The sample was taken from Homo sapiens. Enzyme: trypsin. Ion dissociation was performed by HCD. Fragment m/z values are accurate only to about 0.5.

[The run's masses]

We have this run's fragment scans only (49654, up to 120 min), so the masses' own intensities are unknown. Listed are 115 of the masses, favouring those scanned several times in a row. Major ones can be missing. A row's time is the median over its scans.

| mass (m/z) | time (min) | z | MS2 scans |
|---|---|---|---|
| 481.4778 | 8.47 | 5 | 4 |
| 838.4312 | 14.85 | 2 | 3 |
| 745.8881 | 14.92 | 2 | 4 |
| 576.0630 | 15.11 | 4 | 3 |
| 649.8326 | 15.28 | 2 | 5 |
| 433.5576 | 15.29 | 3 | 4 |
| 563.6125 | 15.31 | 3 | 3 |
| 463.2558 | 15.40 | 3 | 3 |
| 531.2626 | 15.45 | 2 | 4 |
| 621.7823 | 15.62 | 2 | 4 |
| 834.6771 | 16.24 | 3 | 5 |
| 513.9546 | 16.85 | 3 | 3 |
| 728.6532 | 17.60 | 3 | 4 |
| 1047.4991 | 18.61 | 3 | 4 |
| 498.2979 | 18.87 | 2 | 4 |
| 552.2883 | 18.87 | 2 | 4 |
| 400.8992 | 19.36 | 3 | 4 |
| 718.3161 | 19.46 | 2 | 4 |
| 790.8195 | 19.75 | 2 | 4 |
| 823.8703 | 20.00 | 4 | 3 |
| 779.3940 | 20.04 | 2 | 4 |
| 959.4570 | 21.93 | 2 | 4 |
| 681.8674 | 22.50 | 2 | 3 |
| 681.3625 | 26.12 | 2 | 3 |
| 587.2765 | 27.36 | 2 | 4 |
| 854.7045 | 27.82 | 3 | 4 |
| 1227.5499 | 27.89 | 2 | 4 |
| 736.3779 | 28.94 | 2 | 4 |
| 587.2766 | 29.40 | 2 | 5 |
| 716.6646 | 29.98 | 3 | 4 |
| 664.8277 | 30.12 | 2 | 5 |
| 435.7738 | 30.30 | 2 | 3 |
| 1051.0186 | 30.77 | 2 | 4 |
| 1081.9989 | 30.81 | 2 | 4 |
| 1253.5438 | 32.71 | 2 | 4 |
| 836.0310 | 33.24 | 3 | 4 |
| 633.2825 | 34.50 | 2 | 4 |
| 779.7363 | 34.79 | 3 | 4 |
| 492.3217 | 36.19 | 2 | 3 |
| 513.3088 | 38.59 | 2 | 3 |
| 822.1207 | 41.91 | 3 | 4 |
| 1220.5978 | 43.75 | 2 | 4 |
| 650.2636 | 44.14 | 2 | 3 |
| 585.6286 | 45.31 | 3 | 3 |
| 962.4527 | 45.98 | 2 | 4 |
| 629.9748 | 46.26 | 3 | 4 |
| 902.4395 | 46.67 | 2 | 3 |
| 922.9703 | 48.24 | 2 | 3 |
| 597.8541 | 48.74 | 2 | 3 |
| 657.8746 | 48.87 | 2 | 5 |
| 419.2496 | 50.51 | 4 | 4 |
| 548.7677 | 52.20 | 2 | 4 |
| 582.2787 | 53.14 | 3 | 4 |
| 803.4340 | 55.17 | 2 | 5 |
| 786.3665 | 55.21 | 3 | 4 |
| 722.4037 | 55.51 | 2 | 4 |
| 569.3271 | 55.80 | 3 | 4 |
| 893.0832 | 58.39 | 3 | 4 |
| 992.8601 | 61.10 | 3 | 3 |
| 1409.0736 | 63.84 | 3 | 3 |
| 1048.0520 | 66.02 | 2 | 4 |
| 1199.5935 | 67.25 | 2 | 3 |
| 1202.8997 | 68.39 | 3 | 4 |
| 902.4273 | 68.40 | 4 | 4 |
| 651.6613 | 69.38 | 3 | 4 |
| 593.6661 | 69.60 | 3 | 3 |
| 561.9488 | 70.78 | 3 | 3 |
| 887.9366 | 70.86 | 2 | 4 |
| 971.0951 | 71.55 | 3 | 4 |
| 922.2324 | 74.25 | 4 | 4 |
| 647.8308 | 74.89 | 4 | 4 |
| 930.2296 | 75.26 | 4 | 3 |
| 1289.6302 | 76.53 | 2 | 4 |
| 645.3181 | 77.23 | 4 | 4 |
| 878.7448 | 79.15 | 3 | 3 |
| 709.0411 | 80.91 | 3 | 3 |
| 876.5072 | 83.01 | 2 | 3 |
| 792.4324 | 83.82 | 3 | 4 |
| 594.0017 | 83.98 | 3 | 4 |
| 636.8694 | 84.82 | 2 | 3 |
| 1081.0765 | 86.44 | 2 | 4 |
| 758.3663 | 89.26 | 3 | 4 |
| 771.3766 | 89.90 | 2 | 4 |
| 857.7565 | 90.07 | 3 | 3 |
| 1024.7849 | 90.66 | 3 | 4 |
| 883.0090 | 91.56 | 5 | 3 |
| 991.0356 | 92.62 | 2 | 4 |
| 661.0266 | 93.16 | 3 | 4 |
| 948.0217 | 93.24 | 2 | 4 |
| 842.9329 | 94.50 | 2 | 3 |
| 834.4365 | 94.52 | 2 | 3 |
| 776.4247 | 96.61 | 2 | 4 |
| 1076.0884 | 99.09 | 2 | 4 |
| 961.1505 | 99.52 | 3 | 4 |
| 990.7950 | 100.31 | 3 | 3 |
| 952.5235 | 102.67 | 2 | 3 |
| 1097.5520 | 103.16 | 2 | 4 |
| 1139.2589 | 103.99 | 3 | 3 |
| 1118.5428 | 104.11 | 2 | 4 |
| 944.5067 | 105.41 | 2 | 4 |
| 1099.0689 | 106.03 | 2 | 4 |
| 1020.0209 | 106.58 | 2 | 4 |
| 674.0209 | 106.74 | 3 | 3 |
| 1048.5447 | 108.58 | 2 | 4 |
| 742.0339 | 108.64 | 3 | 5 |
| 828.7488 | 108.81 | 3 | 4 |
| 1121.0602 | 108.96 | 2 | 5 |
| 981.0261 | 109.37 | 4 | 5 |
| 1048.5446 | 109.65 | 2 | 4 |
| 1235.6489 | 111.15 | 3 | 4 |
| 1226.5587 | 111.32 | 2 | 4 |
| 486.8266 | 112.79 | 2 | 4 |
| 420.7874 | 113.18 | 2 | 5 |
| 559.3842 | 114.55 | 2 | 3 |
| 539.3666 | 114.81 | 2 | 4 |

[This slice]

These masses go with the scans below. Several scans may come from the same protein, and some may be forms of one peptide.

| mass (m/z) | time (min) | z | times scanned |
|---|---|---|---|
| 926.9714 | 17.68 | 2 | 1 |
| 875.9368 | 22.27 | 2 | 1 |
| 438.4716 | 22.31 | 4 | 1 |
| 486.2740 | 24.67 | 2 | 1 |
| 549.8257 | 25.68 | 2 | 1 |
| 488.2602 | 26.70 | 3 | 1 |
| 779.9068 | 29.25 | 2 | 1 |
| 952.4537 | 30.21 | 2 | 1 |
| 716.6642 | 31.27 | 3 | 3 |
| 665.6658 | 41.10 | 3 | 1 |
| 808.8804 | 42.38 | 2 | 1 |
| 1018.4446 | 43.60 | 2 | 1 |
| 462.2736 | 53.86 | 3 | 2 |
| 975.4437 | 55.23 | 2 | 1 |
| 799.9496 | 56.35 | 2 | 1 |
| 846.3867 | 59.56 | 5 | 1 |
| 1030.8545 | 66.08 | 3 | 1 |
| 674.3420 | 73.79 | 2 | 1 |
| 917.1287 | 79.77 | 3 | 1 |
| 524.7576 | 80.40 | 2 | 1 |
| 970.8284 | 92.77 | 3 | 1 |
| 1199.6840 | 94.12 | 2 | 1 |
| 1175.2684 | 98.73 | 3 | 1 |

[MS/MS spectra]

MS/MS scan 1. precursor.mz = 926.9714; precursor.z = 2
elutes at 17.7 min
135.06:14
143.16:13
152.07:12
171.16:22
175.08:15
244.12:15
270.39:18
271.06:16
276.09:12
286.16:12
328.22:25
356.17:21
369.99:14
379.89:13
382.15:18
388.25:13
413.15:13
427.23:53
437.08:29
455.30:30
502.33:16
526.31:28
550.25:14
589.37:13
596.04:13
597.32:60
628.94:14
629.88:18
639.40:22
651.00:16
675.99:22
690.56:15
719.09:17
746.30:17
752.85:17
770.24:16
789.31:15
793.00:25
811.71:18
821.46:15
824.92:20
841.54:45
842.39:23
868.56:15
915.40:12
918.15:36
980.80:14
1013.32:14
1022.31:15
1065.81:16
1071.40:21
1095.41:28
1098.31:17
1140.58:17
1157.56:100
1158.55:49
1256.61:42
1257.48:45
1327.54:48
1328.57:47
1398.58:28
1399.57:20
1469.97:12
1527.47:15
Putative peptide: AVVGGAAAVSTQAMHNGSPK
Match confidence: high, 99%
Close rivals: none found
From: Leucine-rich repeat and calponin homology domain-containing protein 4 (LRCH4, O75427)
Assigned peaks: y11 (1157.56); b8 (597.32); a6 (427.23); y11 iso1 (1158.55); y13 (1327.54); y13 iso1 (1328.57); y8 (841.54); y12 (1256.61); prec-H2O++ (918.15); b6 (455.30); y14 (1398.58); b7 (526.31); y8 iso1 (842.39); b2 (171.16); y6 (639.40); a5 (356.17); y14 iso1 (1399.57); y7 (770.24); y5 (502.33); y2 (244.12); y12++ (628.94); y4 (388.25); a2 (143.16)

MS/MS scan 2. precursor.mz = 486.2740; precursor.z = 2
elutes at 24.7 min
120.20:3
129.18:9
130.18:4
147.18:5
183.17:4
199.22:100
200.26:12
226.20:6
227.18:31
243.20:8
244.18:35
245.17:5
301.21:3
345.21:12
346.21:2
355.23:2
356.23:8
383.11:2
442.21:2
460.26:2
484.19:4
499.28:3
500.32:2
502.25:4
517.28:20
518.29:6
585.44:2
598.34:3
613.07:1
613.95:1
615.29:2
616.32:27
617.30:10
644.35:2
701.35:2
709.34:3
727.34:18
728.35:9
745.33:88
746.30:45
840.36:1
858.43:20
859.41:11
Putative peptide: IIEVGDTPK
Match confidence: high, 99%
Close rivals: none found
From: Protein transport protein Sec61 subunit alpha isoform 1 (SEC61A1, P61619) (or a close relative)
Assigned peaks: a2 (199.22); y7 (745.33); y7 iso1 (746.30); y2 (244.18); b2 (227.18); y6 (616.32); y8 (858.43); y5 (517.28); y7-H2O (727.34); y3 (345.21); y8 iso1 (859.41); y6 iso1 (617.30); y1-H2O (129.18); b3 (356.23); y2-H2O (226.20); y5 iso1 (518.29); y1 (147.18); y5-H2O (499.28); y6-H2O (598.34); y4 (460.26); y4-H2O (442.21)

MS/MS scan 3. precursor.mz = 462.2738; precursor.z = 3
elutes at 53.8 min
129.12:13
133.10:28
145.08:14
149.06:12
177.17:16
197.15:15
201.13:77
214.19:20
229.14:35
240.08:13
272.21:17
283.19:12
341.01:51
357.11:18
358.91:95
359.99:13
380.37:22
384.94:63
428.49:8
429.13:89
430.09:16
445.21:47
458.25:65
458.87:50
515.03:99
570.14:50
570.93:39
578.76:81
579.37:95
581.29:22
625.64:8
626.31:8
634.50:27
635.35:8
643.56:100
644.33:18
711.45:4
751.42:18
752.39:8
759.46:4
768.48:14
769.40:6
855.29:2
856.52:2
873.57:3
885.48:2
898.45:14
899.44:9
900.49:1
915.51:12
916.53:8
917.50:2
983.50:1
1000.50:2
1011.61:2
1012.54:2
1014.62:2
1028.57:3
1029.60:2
Putative peptide: VEQLFGLGLRPR
Match confidence: high, 99%
Close rivals: none found
From: Activated CDC42 kinase 1 (TNK2, Q07912)
Assigned peaks: y11++ (643.56); y9++ (515.03); y10++ (578.76); a2 (201.13); y8++ (458.25); y7++ (384.94); b2 (229.14); y11-H2O++ (634.50); y5-NH3 (581.29); b3 (357.11); y2 (272.21); y7 (768.48); y8 (915.51); y3 (428.49); y8 iso1 (916.53); y6 (711.45); y9 (1028.57); y9 iso1 (1029.60); y9-NH3 (1011.61)

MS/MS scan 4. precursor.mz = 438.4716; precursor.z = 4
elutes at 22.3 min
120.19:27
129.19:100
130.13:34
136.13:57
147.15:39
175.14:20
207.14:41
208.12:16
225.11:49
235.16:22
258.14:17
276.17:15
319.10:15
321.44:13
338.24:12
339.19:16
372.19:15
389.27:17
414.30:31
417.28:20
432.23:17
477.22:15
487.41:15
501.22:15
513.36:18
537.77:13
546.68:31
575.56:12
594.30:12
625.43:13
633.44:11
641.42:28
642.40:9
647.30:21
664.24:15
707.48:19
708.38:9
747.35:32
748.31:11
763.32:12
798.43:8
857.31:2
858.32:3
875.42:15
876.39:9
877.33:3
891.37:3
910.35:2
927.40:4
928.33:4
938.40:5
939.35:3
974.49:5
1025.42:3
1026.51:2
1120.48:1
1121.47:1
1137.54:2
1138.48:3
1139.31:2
Putative peptide: LSHFEYVKNEDLEK
Match confidence: high, 99%
Close rivals: none found
From: Activated CDC42 kinase 1 (TNK2, Q07912)
Assigned peaks: y1-H2O (129.19); imm(Y) (136.13); y1 (147.15); y6 (747.35); y13+++ (546.68); imm(F) (120.19); y11++ (707.48); y3 (389.27); y2-H2O (258.14); y7 (875.42); y2 (276.17); y3-NH3 (372.19); b3 (338.24); y6 iso1 (748.31); y5 (633.44); y8 (974.49); y7-H2O (857.31); y9 (1137.54)

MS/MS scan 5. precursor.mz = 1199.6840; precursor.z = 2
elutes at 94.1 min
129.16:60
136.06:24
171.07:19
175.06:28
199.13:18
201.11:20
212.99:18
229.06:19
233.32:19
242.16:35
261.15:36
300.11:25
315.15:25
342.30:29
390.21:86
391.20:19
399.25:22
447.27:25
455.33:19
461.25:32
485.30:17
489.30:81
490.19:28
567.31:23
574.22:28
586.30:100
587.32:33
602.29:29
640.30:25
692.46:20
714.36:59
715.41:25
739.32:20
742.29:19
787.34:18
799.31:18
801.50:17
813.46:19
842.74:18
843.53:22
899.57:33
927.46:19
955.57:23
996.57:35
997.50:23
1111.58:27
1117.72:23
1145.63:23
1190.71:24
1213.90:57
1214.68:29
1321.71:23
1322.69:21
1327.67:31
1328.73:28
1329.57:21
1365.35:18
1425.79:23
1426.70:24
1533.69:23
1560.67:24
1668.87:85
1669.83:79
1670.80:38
Putative peptide: FLEVIKPFCVILPEIQKPER
Match confidence: fairly high, 90%
Close rivals: none found
From: Protein transport protein Sec61 subunit alpha isoform 1 (SEC61A1, P61619)
Assigned peaks: b3 (390.21); y14 (1668.87); b4 (489.30); y14 iso1 (1669.83); b2 (261.15); y8 (996.57); y7 (899.57); a4 (461.25); b5 (602.29); y1 (175.06); b4 iso1 (490.19); y5-NH3 (640.30); prec-H2O++ (1190.71); y16++ (955.57); y8 iso1 (997.50); y11 (1321.71); y11 iso1 (1322.69); b3 iso1 (391.20)

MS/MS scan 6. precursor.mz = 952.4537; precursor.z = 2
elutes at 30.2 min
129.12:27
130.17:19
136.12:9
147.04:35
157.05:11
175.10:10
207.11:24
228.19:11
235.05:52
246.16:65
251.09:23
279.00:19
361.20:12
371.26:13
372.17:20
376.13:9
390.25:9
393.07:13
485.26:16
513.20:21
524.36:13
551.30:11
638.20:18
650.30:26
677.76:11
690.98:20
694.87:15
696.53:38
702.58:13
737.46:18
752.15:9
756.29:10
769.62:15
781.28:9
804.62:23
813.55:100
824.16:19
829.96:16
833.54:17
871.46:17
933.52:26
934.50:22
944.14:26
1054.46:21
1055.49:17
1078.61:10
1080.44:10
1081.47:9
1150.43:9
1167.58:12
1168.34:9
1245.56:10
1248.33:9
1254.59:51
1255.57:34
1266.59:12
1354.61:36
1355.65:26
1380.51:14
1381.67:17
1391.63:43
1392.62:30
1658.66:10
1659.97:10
Putative peptide: MFPHHSITESVNYDVK
Match confidence: high, 99%
Close rivals: none found
From: Nuclear pore complex protein Nup133 (NUP133, Q8WUM0)
Assigned peaks: y14++ (813.55); y2 (246.16); y11 (1254.59); y12 (1391.63); y12++ (696.53); y1 (147.04); y11 iso1 (1255.57); y12 iso1 (1392.62); y1-H2O (129.12); b5 (650.30); a2 (251.09); y9 (1054.46); b4 (513.20); b12++ (690.98); b2 (279.00); y5 (638.20); y6 or b6 (737.46); y9 iso1 (1055.49); b14++ (829.96); a4 (485.26); b12 (1380.51); y4 (524.36); y10 (1167.58); b11 (1266.59); y3 (361.20); y2-H2O (228.19); b14 (1658.66); b9 (1080.44); b3 (376.13); imm(Y) (136.12); y10-NH3 or b10-NH3 (1150.43)

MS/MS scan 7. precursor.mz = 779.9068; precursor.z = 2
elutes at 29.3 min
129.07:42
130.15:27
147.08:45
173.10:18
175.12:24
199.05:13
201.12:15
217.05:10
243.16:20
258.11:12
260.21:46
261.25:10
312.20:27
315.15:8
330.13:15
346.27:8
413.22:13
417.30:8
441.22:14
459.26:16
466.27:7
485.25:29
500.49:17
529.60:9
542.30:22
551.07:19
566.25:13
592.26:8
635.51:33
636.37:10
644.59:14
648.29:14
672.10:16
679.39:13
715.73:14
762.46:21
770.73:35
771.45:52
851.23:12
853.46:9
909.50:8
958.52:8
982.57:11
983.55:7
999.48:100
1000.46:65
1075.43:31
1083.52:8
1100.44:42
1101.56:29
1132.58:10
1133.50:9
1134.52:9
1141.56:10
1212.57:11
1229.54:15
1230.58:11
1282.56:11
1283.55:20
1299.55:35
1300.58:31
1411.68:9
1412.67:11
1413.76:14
Putative peptide: ESLETPSNGRIDIK
Match confidence: high, 99%
Close rivals: none found
From: Sterol O-acyltransferase 1 (SOAT1, P35610)
Assigned peaks: y9 (999.48); y9 iso1 (1000.46); y2 (260.21); y1 (147.08); y1-H2O (129.07); y10 (1100.44); prec-H2O++ (770.73); b12 (1299.55); b12 iso1 (1300.58); y10 iso1 (1101.56); b3-H2O (312.20); b5-H2O (542.30); y2-NH3 (243.16); y9++ (500.49); b4 (459.26); y12++ (672.10); b3 (330.13); y11 (1229.54); b4-H2O (441.22); b2-H2O (199.05); y11 iso1 (1230.58); y11-NH3 (1212.57); b13 (1412.67); b12-NH3 (1282.56); b2 (217.05); y13-H2O (1411.68); y10-NH3 (1083.52)

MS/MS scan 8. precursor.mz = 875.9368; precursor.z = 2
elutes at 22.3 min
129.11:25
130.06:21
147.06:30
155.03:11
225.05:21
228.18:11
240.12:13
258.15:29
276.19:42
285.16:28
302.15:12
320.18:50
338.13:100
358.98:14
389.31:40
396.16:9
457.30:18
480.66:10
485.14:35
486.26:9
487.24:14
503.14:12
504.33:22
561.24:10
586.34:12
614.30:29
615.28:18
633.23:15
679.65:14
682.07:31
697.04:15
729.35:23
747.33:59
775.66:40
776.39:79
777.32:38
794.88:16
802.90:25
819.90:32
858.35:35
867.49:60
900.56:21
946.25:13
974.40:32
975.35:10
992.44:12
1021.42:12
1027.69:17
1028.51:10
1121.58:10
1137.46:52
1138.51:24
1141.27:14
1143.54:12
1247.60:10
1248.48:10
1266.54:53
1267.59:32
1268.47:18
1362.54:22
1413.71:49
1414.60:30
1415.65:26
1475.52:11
The same neutral mass as scan 4, at another charge and at about the same time. Shared peaks include scan 4's b3, y1, y2, y3, y5, y6, y8 and y9.
Putative peptide: LSHFEYVKNEDLEK
Match confidence: high, 99%
Close rivals: none found
From: Activated CDC42 kinase 1 (TNK2, Q07912)
Assigned peaks: b3 (338.13); y6 (747.33); y10 (1266.54); y9 (1137.46); b3-H2O (320.18); y11 (1413.71); y2 (276.19); y3 (389.31); y12++ (775.66); b7-H2O or y7-NH3 (858.35); b4 (485.14); y10 iso1 (1267.59); y8 (974.40); b11++ (682.07); y11 iso1 (1414.60); y1 (147.06); y2-H2O (258.15); b5 (614.30); b13++ (802.90); y1-H2O (129.11); y9 iso1 (1138.51); y6-H2O or b12-H2O++ (729.35); y4 (504.33); b11 (1362.54); a4 (457.30); y5 (633.23); y4-NH3 (487.24); a5 (586.34); b12 (1475.52); y8 iso1 (975.35); y10-H2O (1248.48); b10 (1247.60); b4 iso1 (486.26)

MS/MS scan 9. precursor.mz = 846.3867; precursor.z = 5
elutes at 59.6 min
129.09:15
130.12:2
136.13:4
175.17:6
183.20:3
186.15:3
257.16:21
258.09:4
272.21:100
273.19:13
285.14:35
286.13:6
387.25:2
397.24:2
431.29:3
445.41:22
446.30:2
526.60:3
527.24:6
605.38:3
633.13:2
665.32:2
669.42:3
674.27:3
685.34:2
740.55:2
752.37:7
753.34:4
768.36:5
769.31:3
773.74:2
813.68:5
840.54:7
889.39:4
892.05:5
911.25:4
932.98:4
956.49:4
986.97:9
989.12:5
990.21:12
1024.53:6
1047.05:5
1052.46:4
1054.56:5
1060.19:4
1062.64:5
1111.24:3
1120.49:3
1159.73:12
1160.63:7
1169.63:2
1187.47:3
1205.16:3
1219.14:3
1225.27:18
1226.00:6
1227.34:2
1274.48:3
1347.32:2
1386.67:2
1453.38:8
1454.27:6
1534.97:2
Putative peptide: HFPEAGIHYPDSTTGDGKPLATDYNGNCSLEKFYDDPR
Match confidence: fairly high, 90%
Close rivals: none found
From: NADH dehydrogenase [ubiquinone] 1 alpha subcomplex subunit 10, mitochondrial (NDUFA10, O95299)
Assigned peaks: y2 (272.21); b2 (285.14); b8++ (445.41); a2 (257.16); y20++ or y31+++ (1159.73); b7 (752.37); a9 (1024.53); y1 (175.17); y18++ (1054.56); b17++ (892.05); b8 (889.39); imm(Y) (136.13); b7 iso1 (753.34); y19++ (1111.24); y5 (665.32); y3 (387.25)

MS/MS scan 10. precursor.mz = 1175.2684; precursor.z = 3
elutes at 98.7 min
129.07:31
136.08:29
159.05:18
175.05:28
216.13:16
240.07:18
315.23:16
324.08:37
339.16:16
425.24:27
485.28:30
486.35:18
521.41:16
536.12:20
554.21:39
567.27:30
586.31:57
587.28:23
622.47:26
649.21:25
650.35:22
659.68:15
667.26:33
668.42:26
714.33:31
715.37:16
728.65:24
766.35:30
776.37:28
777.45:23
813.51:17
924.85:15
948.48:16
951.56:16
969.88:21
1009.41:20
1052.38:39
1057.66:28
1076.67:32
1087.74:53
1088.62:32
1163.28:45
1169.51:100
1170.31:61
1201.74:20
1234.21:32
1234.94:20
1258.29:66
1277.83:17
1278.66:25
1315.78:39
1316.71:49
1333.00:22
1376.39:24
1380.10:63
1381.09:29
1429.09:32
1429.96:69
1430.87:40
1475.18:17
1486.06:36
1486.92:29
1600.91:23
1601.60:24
Putative peptide: EGHTEIVQDLLDAGTYVNIPDRSGDTVLIGAVR
Match confidence: fairly high, 90%
Close rivals: none found
From: Kinase D-interacting substrate of 220 kDa (KIDINS220, Q9ULH0)
Assigned peaks: prec-H2O+++ (1169.51); y24++ (1258.29); y26++ (1380.10); y21++ or y11 (1087.74); y20++ (1052.38); b5 (554.21); y25++ (1315.78); b3 (324.08); y28++ (1486.06); b6 (667.26); y27++ (1429.09); b7 (766.35); imm(Y) (136.08); y1 (175.05); b4 (425.24); y12++ (622.47); b6-H2O or y18+++ (649.21); y14++ (728.65); y30++ (1600.91); b9 (1009.41); y23++ (1201.74); b5-H2O (536.12); a2 (159.05)

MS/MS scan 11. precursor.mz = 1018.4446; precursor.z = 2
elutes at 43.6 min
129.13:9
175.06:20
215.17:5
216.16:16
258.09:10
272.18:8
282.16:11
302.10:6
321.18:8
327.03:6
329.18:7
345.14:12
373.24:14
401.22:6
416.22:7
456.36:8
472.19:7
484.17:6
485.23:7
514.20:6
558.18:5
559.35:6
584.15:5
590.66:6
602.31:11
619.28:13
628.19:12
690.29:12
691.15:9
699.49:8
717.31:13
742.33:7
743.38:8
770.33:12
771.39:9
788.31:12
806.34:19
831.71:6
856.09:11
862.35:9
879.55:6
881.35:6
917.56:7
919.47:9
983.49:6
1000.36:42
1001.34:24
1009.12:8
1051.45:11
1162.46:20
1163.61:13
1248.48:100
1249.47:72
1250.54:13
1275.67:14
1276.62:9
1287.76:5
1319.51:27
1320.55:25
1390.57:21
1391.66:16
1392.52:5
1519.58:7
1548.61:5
Putative peptide: SQEATEAAPSCVGDMADTPR
Match confidence: fairly high, 90%
Close rivals: none found
From: Septin-9 (SEPTIN9, Q9UHD8)
Assigned peaks: y12 (1248.48); y12 iso1 (1249.47); y13 (1319.51); y13 iso1 (1320.55); y14 (1390.57); y1 (175.06); b2 (216.16); y14 iso1 (1391.66); y3 (373.24); b7 (717.31); b8 (788.31); b3 (345.14); y6 (690.29); b8-H2O (770.33); b6-H2O (628.19); y8 (862.35); y2 (272.18); b4 (416.22); y15 (1519.58); b3-H2O (327.03); y5 (559.35); b16 (1548.61)

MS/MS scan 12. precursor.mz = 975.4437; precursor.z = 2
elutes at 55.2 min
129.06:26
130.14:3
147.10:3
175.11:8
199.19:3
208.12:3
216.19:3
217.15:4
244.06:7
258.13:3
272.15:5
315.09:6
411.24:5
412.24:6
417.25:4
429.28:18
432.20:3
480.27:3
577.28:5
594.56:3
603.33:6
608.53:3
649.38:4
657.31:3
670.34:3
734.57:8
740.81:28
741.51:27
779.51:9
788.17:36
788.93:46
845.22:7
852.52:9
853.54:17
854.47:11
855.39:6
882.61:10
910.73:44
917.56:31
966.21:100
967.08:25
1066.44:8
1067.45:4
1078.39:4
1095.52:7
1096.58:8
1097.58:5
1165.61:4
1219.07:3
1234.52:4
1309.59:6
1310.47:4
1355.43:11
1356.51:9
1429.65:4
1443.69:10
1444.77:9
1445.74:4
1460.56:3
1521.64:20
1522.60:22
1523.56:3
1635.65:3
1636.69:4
Putative peptide: GEKNPDNEFANMWIER
Match confidence: high, 99%
Close rivals: none found
From: Dedicator of cytokinesis protein 1 (DOCK1, Q14185)
Assigned peaks: prec-H2O++ (966.21); y12 iso1 (1522.60); y12 (1521.64); b4 (429.28); y14++ (882.61); y8 (1066.44); y5 (734.57); y1 (175.11); b3 (315.09); y4 (603.33); y10 (1309.59); b4-NH3 (412.24); b4-H2O (411.24); y8 iso1 (1067.45); y13 iso1 (1636.69); y3 (417.25); y10 iso1 (1310.47); y13 (1635.65)

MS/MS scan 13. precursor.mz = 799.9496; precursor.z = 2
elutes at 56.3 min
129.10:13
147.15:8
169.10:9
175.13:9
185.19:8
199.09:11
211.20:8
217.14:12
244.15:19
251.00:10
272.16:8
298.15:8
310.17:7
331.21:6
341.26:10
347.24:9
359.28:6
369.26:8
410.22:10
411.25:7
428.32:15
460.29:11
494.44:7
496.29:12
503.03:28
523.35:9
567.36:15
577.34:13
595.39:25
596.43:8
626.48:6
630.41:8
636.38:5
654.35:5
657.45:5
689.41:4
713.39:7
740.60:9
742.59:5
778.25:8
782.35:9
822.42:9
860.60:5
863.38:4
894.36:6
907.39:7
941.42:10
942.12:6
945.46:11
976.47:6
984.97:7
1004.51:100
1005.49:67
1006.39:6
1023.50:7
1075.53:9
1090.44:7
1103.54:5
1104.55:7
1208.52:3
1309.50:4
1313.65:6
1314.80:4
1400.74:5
Putative peptide: TPSPLVPPGSSPLPPR
Match confidence: high, 99%
Close rivals: none found
From: Activated CDC42 kinase 1 (TNK2, Q07912)
Assigned peaks: y10 (1004.51); y10 iso1 (1005.49); y10++ (503.03); b6 (595.39); a6 (567.36); b6-H2O (577.34); b5 (496.29); b2 (199.09); y1 (175.13); y15-H2O++ (740.60); y2 (272.16); b6 iso1 (596.43); y3 (369.26); y9 (907.39); y13 (1313.65); y11 (1103.54); y13++ (657.45); y14 (1400.74); y13 iso1 (1314.80)

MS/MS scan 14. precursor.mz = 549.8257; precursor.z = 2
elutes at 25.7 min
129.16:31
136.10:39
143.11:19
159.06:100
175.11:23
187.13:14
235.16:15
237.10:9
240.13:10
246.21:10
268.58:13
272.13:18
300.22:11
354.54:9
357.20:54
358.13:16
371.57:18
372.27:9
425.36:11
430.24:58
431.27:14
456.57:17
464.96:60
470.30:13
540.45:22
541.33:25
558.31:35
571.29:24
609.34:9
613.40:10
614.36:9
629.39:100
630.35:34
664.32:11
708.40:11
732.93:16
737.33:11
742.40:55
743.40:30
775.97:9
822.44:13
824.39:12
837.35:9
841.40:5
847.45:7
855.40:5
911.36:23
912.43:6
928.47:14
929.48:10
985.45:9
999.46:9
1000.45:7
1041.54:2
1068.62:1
Putative peptide: GLWLAKPSAR
Match confidence: high, 99%
Close rivals: none found
From: Activated CDC42 kinase 1 (TNK2, Q07912)
Assigned peaks: imm(W) (159.06); y6 (629.39); y8++ (464.96); y4 (430.24); y7 (742.40); b3 (357.20); y5 (558.31); y6 iso1 (630.35); y7 iso1 (743.40); y1 (175.11); a2 (143.11); b3 iso1 (358.13); y4 iso1 (431.27); y8 (928.47); b4 (470.30); y8 iso1 (929.48); y2 (246.21); y9 (1041.54)

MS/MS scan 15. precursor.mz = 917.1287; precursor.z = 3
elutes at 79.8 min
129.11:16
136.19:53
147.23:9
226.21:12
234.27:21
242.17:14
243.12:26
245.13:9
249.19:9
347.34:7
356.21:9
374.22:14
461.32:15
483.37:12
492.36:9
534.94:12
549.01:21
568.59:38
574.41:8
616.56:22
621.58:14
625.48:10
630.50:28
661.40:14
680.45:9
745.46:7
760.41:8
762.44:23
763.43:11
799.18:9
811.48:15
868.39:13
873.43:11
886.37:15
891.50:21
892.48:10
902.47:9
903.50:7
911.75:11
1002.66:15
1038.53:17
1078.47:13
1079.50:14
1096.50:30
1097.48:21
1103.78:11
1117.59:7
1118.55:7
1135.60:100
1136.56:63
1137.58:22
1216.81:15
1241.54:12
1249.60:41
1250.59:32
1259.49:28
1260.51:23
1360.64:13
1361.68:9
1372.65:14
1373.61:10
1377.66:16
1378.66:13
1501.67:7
Putative peptide: EQNKPDSSPLYIQNPFETSLNISK
Match confidence: high, 99%
Close rivals: none found
From: Poly(A) RNA polymerase, mitochondrial (MTPAP, Q9NVV4)
Assigned peaks: y10 (1135.60); y10 iso1 (1136.56); imm(Y) (136.19); y11 (1249.60); y10++ (568.59); y11 iso1 (1250.59); b10 (1096.50); b11 (1259.49); b11++ (630.50); y7 (762.44); b11 iso1 (1260.51); b10 iso1 (1097.48); y2 (234.27); y8 (891.50); b10++ (549.01); y9 (1038.53); y12 (1377.66); y1-H2O (129.11); b8 (886.37); y4 (461.32); y6 (661.40); b10-NH3 or b19-H2O++ (1079.50); b12 (1372.65); b10-H2O (1078.47); b8-H2O (868.39); y12 iso1 (1378.66); y12-NH3 (1360.64); b11-H2O (1241.54); y7 iso1 (763.43); y8-H2O (873.43); y8 iso1 (892.48); y11++ (625.48); b12 iso1 (1373.61); b9++ (492.36); y12-NH3 iso1 (1361.68); y1 (147.23); y12-H2O++ (680.45); y5 (574.41); y10-H2O (1117.59); y3 (347.34); y7-NH3 (745.46)

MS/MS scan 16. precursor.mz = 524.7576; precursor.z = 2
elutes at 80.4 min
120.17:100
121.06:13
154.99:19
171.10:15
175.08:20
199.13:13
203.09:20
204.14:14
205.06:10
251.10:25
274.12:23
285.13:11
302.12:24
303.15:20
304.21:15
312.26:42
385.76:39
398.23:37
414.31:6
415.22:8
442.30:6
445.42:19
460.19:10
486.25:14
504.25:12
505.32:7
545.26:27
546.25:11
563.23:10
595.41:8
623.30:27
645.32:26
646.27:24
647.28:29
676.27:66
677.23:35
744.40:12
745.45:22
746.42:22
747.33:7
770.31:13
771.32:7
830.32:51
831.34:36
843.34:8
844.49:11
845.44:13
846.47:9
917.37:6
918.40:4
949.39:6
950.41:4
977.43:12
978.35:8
Putative peptide: VCVTNVEER
Match confidence: fairly high, 90%
Close rivals: none found
From: Rho GTPase-activating protein 29 (ARHGAP29, Q52LW3)
Assigned peaks: y5 (646.27); b3 (302.12); a3 (274.12); b7 (745.45); b2 (203.09); y1 or a2 (175.08); y3-H2O (415.22); y8 (949.39); y8 iso1 (950.41)

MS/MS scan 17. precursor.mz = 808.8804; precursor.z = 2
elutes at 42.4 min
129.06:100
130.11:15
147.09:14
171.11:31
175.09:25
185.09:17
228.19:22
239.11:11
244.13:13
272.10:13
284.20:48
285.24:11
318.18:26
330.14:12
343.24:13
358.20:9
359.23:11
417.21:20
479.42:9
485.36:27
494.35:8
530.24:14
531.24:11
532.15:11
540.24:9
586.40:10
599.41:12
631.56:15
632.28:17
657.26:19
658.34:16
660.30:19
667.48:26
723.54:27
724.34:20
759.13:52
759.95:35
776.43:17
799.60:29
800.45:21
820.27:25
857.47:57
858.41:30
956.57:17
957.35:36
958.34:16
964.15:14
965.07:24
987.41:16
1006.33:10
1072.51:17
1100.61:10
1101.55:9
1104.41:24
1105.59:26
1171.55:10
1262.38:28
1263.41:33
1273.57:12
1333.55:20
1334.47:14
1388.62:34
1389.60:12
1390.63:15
Putative peptide: VALAGTFHYYSCER
Match confidence: fairly high, 90%
Close rivals: none found
From: Sterol-4-alpha-carboxylate 3-dehydrogenase, decarboxylating (NSDHL, Q15738)
Assigned peaks: y13++ (759.13); b3 (284.20); y7 (957.35); b2 (171.11); y10 (1262.38); a6 (485.36); b10-H2O (1105.59); y11++ (667.48); y6 (820.27); y1 (175.09); y8 (1104.41); y11 (1333.55); b7 (660.30); y5 (657.26); y7 iso1 (958.34); y11 iso1 (1334.47); y7++ (479.42)

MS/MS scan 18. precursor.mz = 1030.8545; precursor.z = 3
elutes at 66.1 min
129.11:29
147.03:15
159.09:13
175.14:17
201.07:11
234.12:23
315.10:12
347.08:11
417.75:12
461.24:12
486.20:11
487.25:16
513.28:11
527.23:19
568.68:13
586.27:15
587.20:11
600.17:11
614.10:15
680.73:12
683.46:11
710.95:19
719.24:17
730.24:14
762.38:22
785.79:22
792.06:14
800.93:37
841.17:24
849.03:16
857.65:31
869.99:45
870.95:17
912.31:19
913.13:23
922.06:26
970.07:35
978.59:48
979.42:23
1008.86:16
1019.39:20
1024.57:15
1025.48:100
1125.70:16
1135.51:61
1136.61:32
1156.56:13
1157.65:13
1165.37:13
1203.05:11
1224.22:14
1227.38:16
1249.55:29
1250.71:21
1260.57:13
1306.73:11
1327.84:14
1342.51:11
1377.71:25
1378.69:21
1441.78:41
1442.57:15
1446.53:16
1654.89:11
Compared with scan 15, this peptide measures about 341.18 Da heavier. The peaks in common include that scan's y1, y2, y3, y4, y7, y10, y11 and y12. Moved by the same mass, divided by the ion's charge: scan 15's b8 to 1227.38 (b11 here), b10++ to 719.24 (b13++ here), b11++ to 800.93 (b14++ here).
Putative peptide: QGREQNKPDSSPLYIQNPFETSLNISK
Match confidence: high, 99%
Close rivals: none found
From: Poly(A) RNA polymerase, mitochondrial (MTPAP, Q9NVV4)
Assigned peaks: y10 (1135.51); b17++ (978.59); b14++ (800.93); y10 iso1 (1136.61); b15++ (857.65); y11 (1249.55); y1-H2O (129.11); y12 (1377.71); y2 (234.12); y7 (762.38); y11 iso1 (1250.71); y12 iso1 (1378.69); y18++ (1019.39); b9++ (527.23); b13++ (719.24); b11 (1227.38); y20++ (1125.70); y1 (147.03); b14-H2O++ (792.06); b20++ (1165.37); y4 (461.24); b23-H2O++ (1306.73); y3 (347.08)

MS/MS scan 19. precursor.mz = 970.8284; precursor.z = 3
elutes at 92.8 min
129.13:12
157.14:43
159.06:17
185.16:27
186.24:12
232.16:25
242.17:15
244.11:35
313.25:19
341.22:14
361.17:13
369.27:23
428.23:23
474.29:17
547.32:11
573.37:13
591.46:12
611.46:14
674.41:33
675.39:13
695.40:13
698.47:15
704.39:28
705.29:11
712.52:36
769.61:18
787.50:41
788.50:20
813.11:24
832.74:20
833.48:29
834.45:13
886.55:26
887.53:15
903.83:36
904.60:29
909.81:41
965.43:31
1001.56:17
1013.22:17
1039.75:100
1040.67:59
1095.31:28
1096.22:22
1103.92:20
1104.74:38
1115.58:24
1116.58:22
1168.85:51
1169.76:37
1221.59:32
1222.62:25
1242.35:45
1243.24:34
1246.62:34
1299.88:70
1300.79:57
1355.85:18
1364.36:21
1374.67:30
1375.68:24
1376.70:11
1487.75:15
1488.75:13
Putative peptide: ALQDFEEPDKLHIQMNDVITVIEGR
Match confidence: high, 99%
Close rivals: none found
From: Activated CDC42 kinase 1 (TNK2, Q07912)
Assigned peaks: y18++ (1039.75); y22++ (1299.88); y20++ (1168.85); y21++ (1242.35); a2 or y1-H2O (157.14); y23+++ (909.81); y7 (787.50); b12++ (712.52); y11 (1246.62); y6 (674.41); y12 (1374.67); y19-H2O++ (1095.31); b6 (704.39); b2 (185.16); y8 (886.55); y2 (232.16); y12 iso1 (1375.68); y14++ (813.11); y10 (1115.58); b4 (428.23); y19++ (1103.92); y7 iso1 (788.50); b3 (313.25); b17++ (1013.22); y4 (474.29); y9 (1001.56); y13 (1487.75); y8 iso1 (887.53); y3 (361.17); y6 iso1 (675.39); y13 iso1 (1488.75); y5 (573.37); b6 iso1 (705.29); a5 (547.32)

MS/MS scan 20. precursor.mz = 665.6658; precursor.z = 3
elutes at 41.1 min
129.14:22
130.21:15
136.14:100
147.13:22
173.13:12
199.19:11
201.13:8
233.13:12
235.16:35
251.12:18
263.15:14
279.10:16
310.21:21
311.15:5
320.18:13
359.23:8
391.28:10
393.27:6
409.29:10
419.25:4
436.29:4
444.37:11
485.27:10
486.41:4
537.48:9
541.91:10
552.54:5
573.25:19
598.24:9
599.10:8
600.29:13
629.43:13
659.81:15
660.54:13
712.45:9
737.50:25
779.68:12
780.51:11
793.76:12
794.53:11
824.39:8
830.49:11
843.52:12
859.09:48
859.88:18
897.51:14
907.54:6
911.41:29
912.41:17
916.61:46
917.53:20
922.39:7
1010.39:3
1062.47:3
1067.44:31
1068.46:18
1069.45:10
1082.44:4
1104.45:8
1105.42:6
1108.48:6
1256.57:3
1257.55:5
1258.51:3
Putative peptide: YDGTTLRDGEHDLIVYK
Match confidence: high, 99%
Close rivals: none found
From: Dedicator of cytokinesis protein 1 (DOCK1, Q14185)
Assigned peaks: imm(Y) (136.14); y15++ (859.09); y16++ (916.61); b13++ (737.50); y1-H2O (129.14); y1 (147.13); y2 (310.21); y15+++ (573.25); a2 (251.12); b2 (279.10); prec-H2O+++ (659.81); b14++ (793.76); b15++ (843.52); y7++ (444.37); y14++ (830.49); y3 (409.29); y9++ (537.48); b8 (922.39); y16-H2O++ (907.54); b10 (1108.48); b4-H2O (419.25)

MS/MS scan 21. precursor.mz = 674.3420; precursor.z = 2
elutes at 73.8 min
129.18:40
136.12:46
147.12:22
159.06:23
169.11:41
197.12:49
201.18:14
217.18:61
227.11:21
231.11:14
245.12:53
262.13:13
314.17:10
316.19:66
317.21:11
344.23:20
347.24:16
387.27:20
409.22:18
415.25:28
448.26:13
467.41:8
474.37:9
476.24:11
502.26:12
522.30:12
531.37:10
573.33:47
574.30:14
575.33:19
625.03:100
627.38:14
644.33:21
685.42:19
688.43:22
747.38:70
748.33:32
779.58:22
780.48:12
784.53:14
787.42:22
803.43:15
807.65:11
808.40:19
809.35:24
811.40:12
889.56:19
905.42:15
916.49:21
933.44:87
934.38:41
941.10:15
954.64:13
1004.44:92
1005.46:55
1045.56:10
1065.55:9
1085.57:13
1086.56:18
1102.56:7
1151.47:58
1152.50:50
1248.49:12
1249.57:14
Putative peptide: VPFAWCAPESLK
Match confidence: fairly high, 90%
Close rivals: none found
From: Activated CDC42 kinase 1 (TNK2, Q07912)
Assigned peaks: y11++ (625.03); y9 (1004.44); y8 (933.44); y7 (747.38); a3 (316.19); y10 (1151.47); y9 iso1 (1005.46); y10 iso1 (1152.50); b2 (197.12); y5 (573.33); y8 iso1 (934.38); a2 (169.11); y1-H2O (129.18); y7 iso1 (748.33); b4 (415.25); imm(W) (159.06); y1 (147.12); y6 (644.33); b3 (344.23); a4 (387.27); y3 (347.24); y5 iso1 (574.30); y11 (1248.49); y4 (476.24); y8++ (467.41)

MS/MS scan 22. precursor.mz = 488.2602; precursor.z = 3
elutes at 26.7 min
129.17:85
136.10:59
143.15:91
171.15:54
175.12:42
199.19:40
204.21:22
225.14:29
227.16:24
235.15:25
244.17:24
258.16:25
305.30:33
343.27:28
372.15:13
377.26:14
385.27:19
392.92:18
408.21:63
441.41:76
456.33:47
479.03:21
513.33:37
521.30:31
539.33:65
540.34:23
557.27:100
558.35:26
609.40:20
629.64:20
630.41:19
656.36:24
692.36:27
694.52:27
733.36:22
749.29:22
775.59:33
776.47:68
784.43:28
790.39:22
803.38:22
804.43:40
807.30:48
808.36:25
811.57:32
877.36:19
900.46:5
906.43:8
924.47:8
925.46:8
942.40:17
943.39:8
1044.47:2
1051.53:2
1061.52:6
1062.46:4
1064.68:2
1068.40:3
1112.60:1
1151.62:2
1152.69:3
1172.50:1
Putative peptide: SRVITVDGNICTGK
Match confidence: fairly high, 90%
Close rivals: none found
From: NADH dehydrogenase [ubiquinone] 1 alpha subcomplex subunit 10, mitochondrial (NDUFA10, O95299)
Assigned peaks: b5 (557.27); y1-H2O (129.17); b5-H2O (539.33); y4 (408.21); y8 (807.30); b4 (456.33); y3 (305.30); y5 (521.30); b3 (343.27); y7 (692.36); b5 iso1 (558.35); y8 iso1 (808.36); b2-NH3 (227.16); b2 (244.17); b6 (656.36); y8-NH3 (790.39); y2 (204.21); b9 (942.40); b7-H2O++ (377.26); b9-NH3 (925.46); b9-H2O (924.47); b9 iso1 (943.39); y9 (906.43)

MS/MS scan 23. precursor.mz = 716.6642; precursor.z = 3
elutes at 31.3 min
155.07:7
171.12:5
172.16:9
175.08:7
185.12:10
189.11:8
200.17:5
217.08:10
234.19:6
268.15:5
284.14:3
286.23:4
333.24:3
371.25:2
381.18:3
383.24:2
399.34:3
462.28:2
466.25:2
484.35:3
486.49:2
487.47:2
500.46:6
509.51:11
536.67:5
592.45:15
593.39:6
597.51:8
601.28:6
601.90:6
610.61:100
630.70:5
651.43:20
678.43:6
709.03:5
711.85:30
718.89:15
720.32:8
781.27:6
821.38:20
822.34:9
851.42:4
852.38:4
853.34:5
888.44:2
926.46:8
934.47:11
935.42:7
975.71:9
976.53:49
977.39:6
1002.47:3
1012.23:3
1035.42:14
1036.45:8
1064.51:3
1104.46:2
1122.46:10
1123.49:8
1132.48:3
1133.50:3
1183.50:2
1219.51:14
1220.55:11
Putative peptide: not identified

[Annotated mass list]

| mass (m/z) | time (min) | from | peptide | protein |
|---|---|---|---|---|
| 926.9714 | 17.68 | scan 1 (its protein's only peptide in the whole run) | AVVGGAAAVSTQAMHNGSPK | LRCH4 (rests on one peptide) |
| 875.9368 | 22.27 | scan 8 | LSHFEYVKNEDLEK | TNK2 |
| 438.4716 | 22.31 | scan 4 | LSHFEYVKNEDLEK | TNK2 |
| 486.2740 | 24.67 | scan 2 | IIEVGDTPK | SEC61A1 (or a close relative) |
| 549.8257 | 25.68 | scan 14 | GLWLAKPSAR | TNK2 |
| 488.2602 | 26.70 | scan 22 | SRVITVDGNICTGK | NDUFA10 |
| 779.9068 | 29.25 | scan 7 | ESLETPSNGRIDIK | SOAT1 |
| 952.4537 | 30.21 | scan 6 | MFPHHSITESVNYDVK | NUP133 |
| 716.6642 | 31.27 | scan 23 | no label | - |
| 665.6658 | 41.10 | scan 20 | YDGTTLRDGEHDLIVYK | DOCK1 |
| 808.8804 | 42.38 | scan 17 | VALAGTFHYYSCER | NSDHL |
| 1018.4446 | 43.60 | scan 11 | SQEATEAAPSCVGDMADTPR | SEPTIN9 |
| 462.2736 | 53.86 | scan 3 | VEQLFGLGLRPR | TNK2 |
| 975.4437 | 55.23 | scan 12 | GEKNPDNEFANMWIER | DOCK1 |
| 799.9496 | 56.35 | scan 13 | TPSPLVPPGSSPLPPR | TNK2 |
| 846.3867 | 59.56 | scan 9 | HFPEAGIHYPDSTTGDGKPLATDYNGNCSLEKFYDDPR | NDUFA10 |
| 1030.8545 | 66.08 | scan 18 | QGREQNKPDSSPLYIQNPFETSLNISK | MTPAP |
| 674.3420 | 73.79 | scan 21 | VPFAWCAPESLK | TNK2 |
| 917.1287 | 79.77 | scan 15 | EQNKPDSSPLYIQNPFETSLNISK | MTPAP |
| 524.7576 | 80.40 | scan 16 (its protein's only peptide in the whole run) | VCVTNVEER | ARHGAP29 (rests on one peptide) |
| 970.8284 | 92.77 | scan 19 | ALQDFEEPDKLHIQMNDVITVIEGR | TNK2 |
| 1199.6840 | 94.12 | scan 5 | FLEVIKPFCVILPEIQKPER | SEC61A1 |
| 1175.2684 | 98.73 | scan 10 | EGHTEIVQDLLDAGTYVNIPDRSGDTVLIGAVR | KIDINS220 |

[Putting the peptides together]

- Scans 2 and 5: 2 peptides of Protein transport protein Sec61 subunit alpha isoform 1 (SEC61A1, P61619). These scans cover residues 5-24 and 99-107 of its 476 residues. 1 of the peptides could also come from a close relative.
- Scans 3, 4, 8, 13, 14, 19 and 21: 6 peptides of Activated CDC42 kinase 1 (TNK2, Q07912). These scans cover residues 35-48, 292-303, 395-419, 545-554, 791-806 and 995-1006 of its 1038 residues.
- Scans 9 and 22: 2 peptides of NADH dehydrogenase [ubiquinone] 1 alpha subcomplex subunit 10, mitochondrial (NDUFA10, O95299). These scans cover residues 57-70 and 85-122 of its 355 residues.
- Scans 12 and 20: 2 peptides of Dedicator of cytokinesis protein 1 (DOCK1, Q14185). These scans cover residues 539-555 and 1446-1461 of its 1865 residues.
- Scans 15 and 18: 2 peptides of Poly(A) RNA polymerase, mitochondrial (MTPAP, Q9NVV4). These scans cover residues 462-488 of its 582 residues.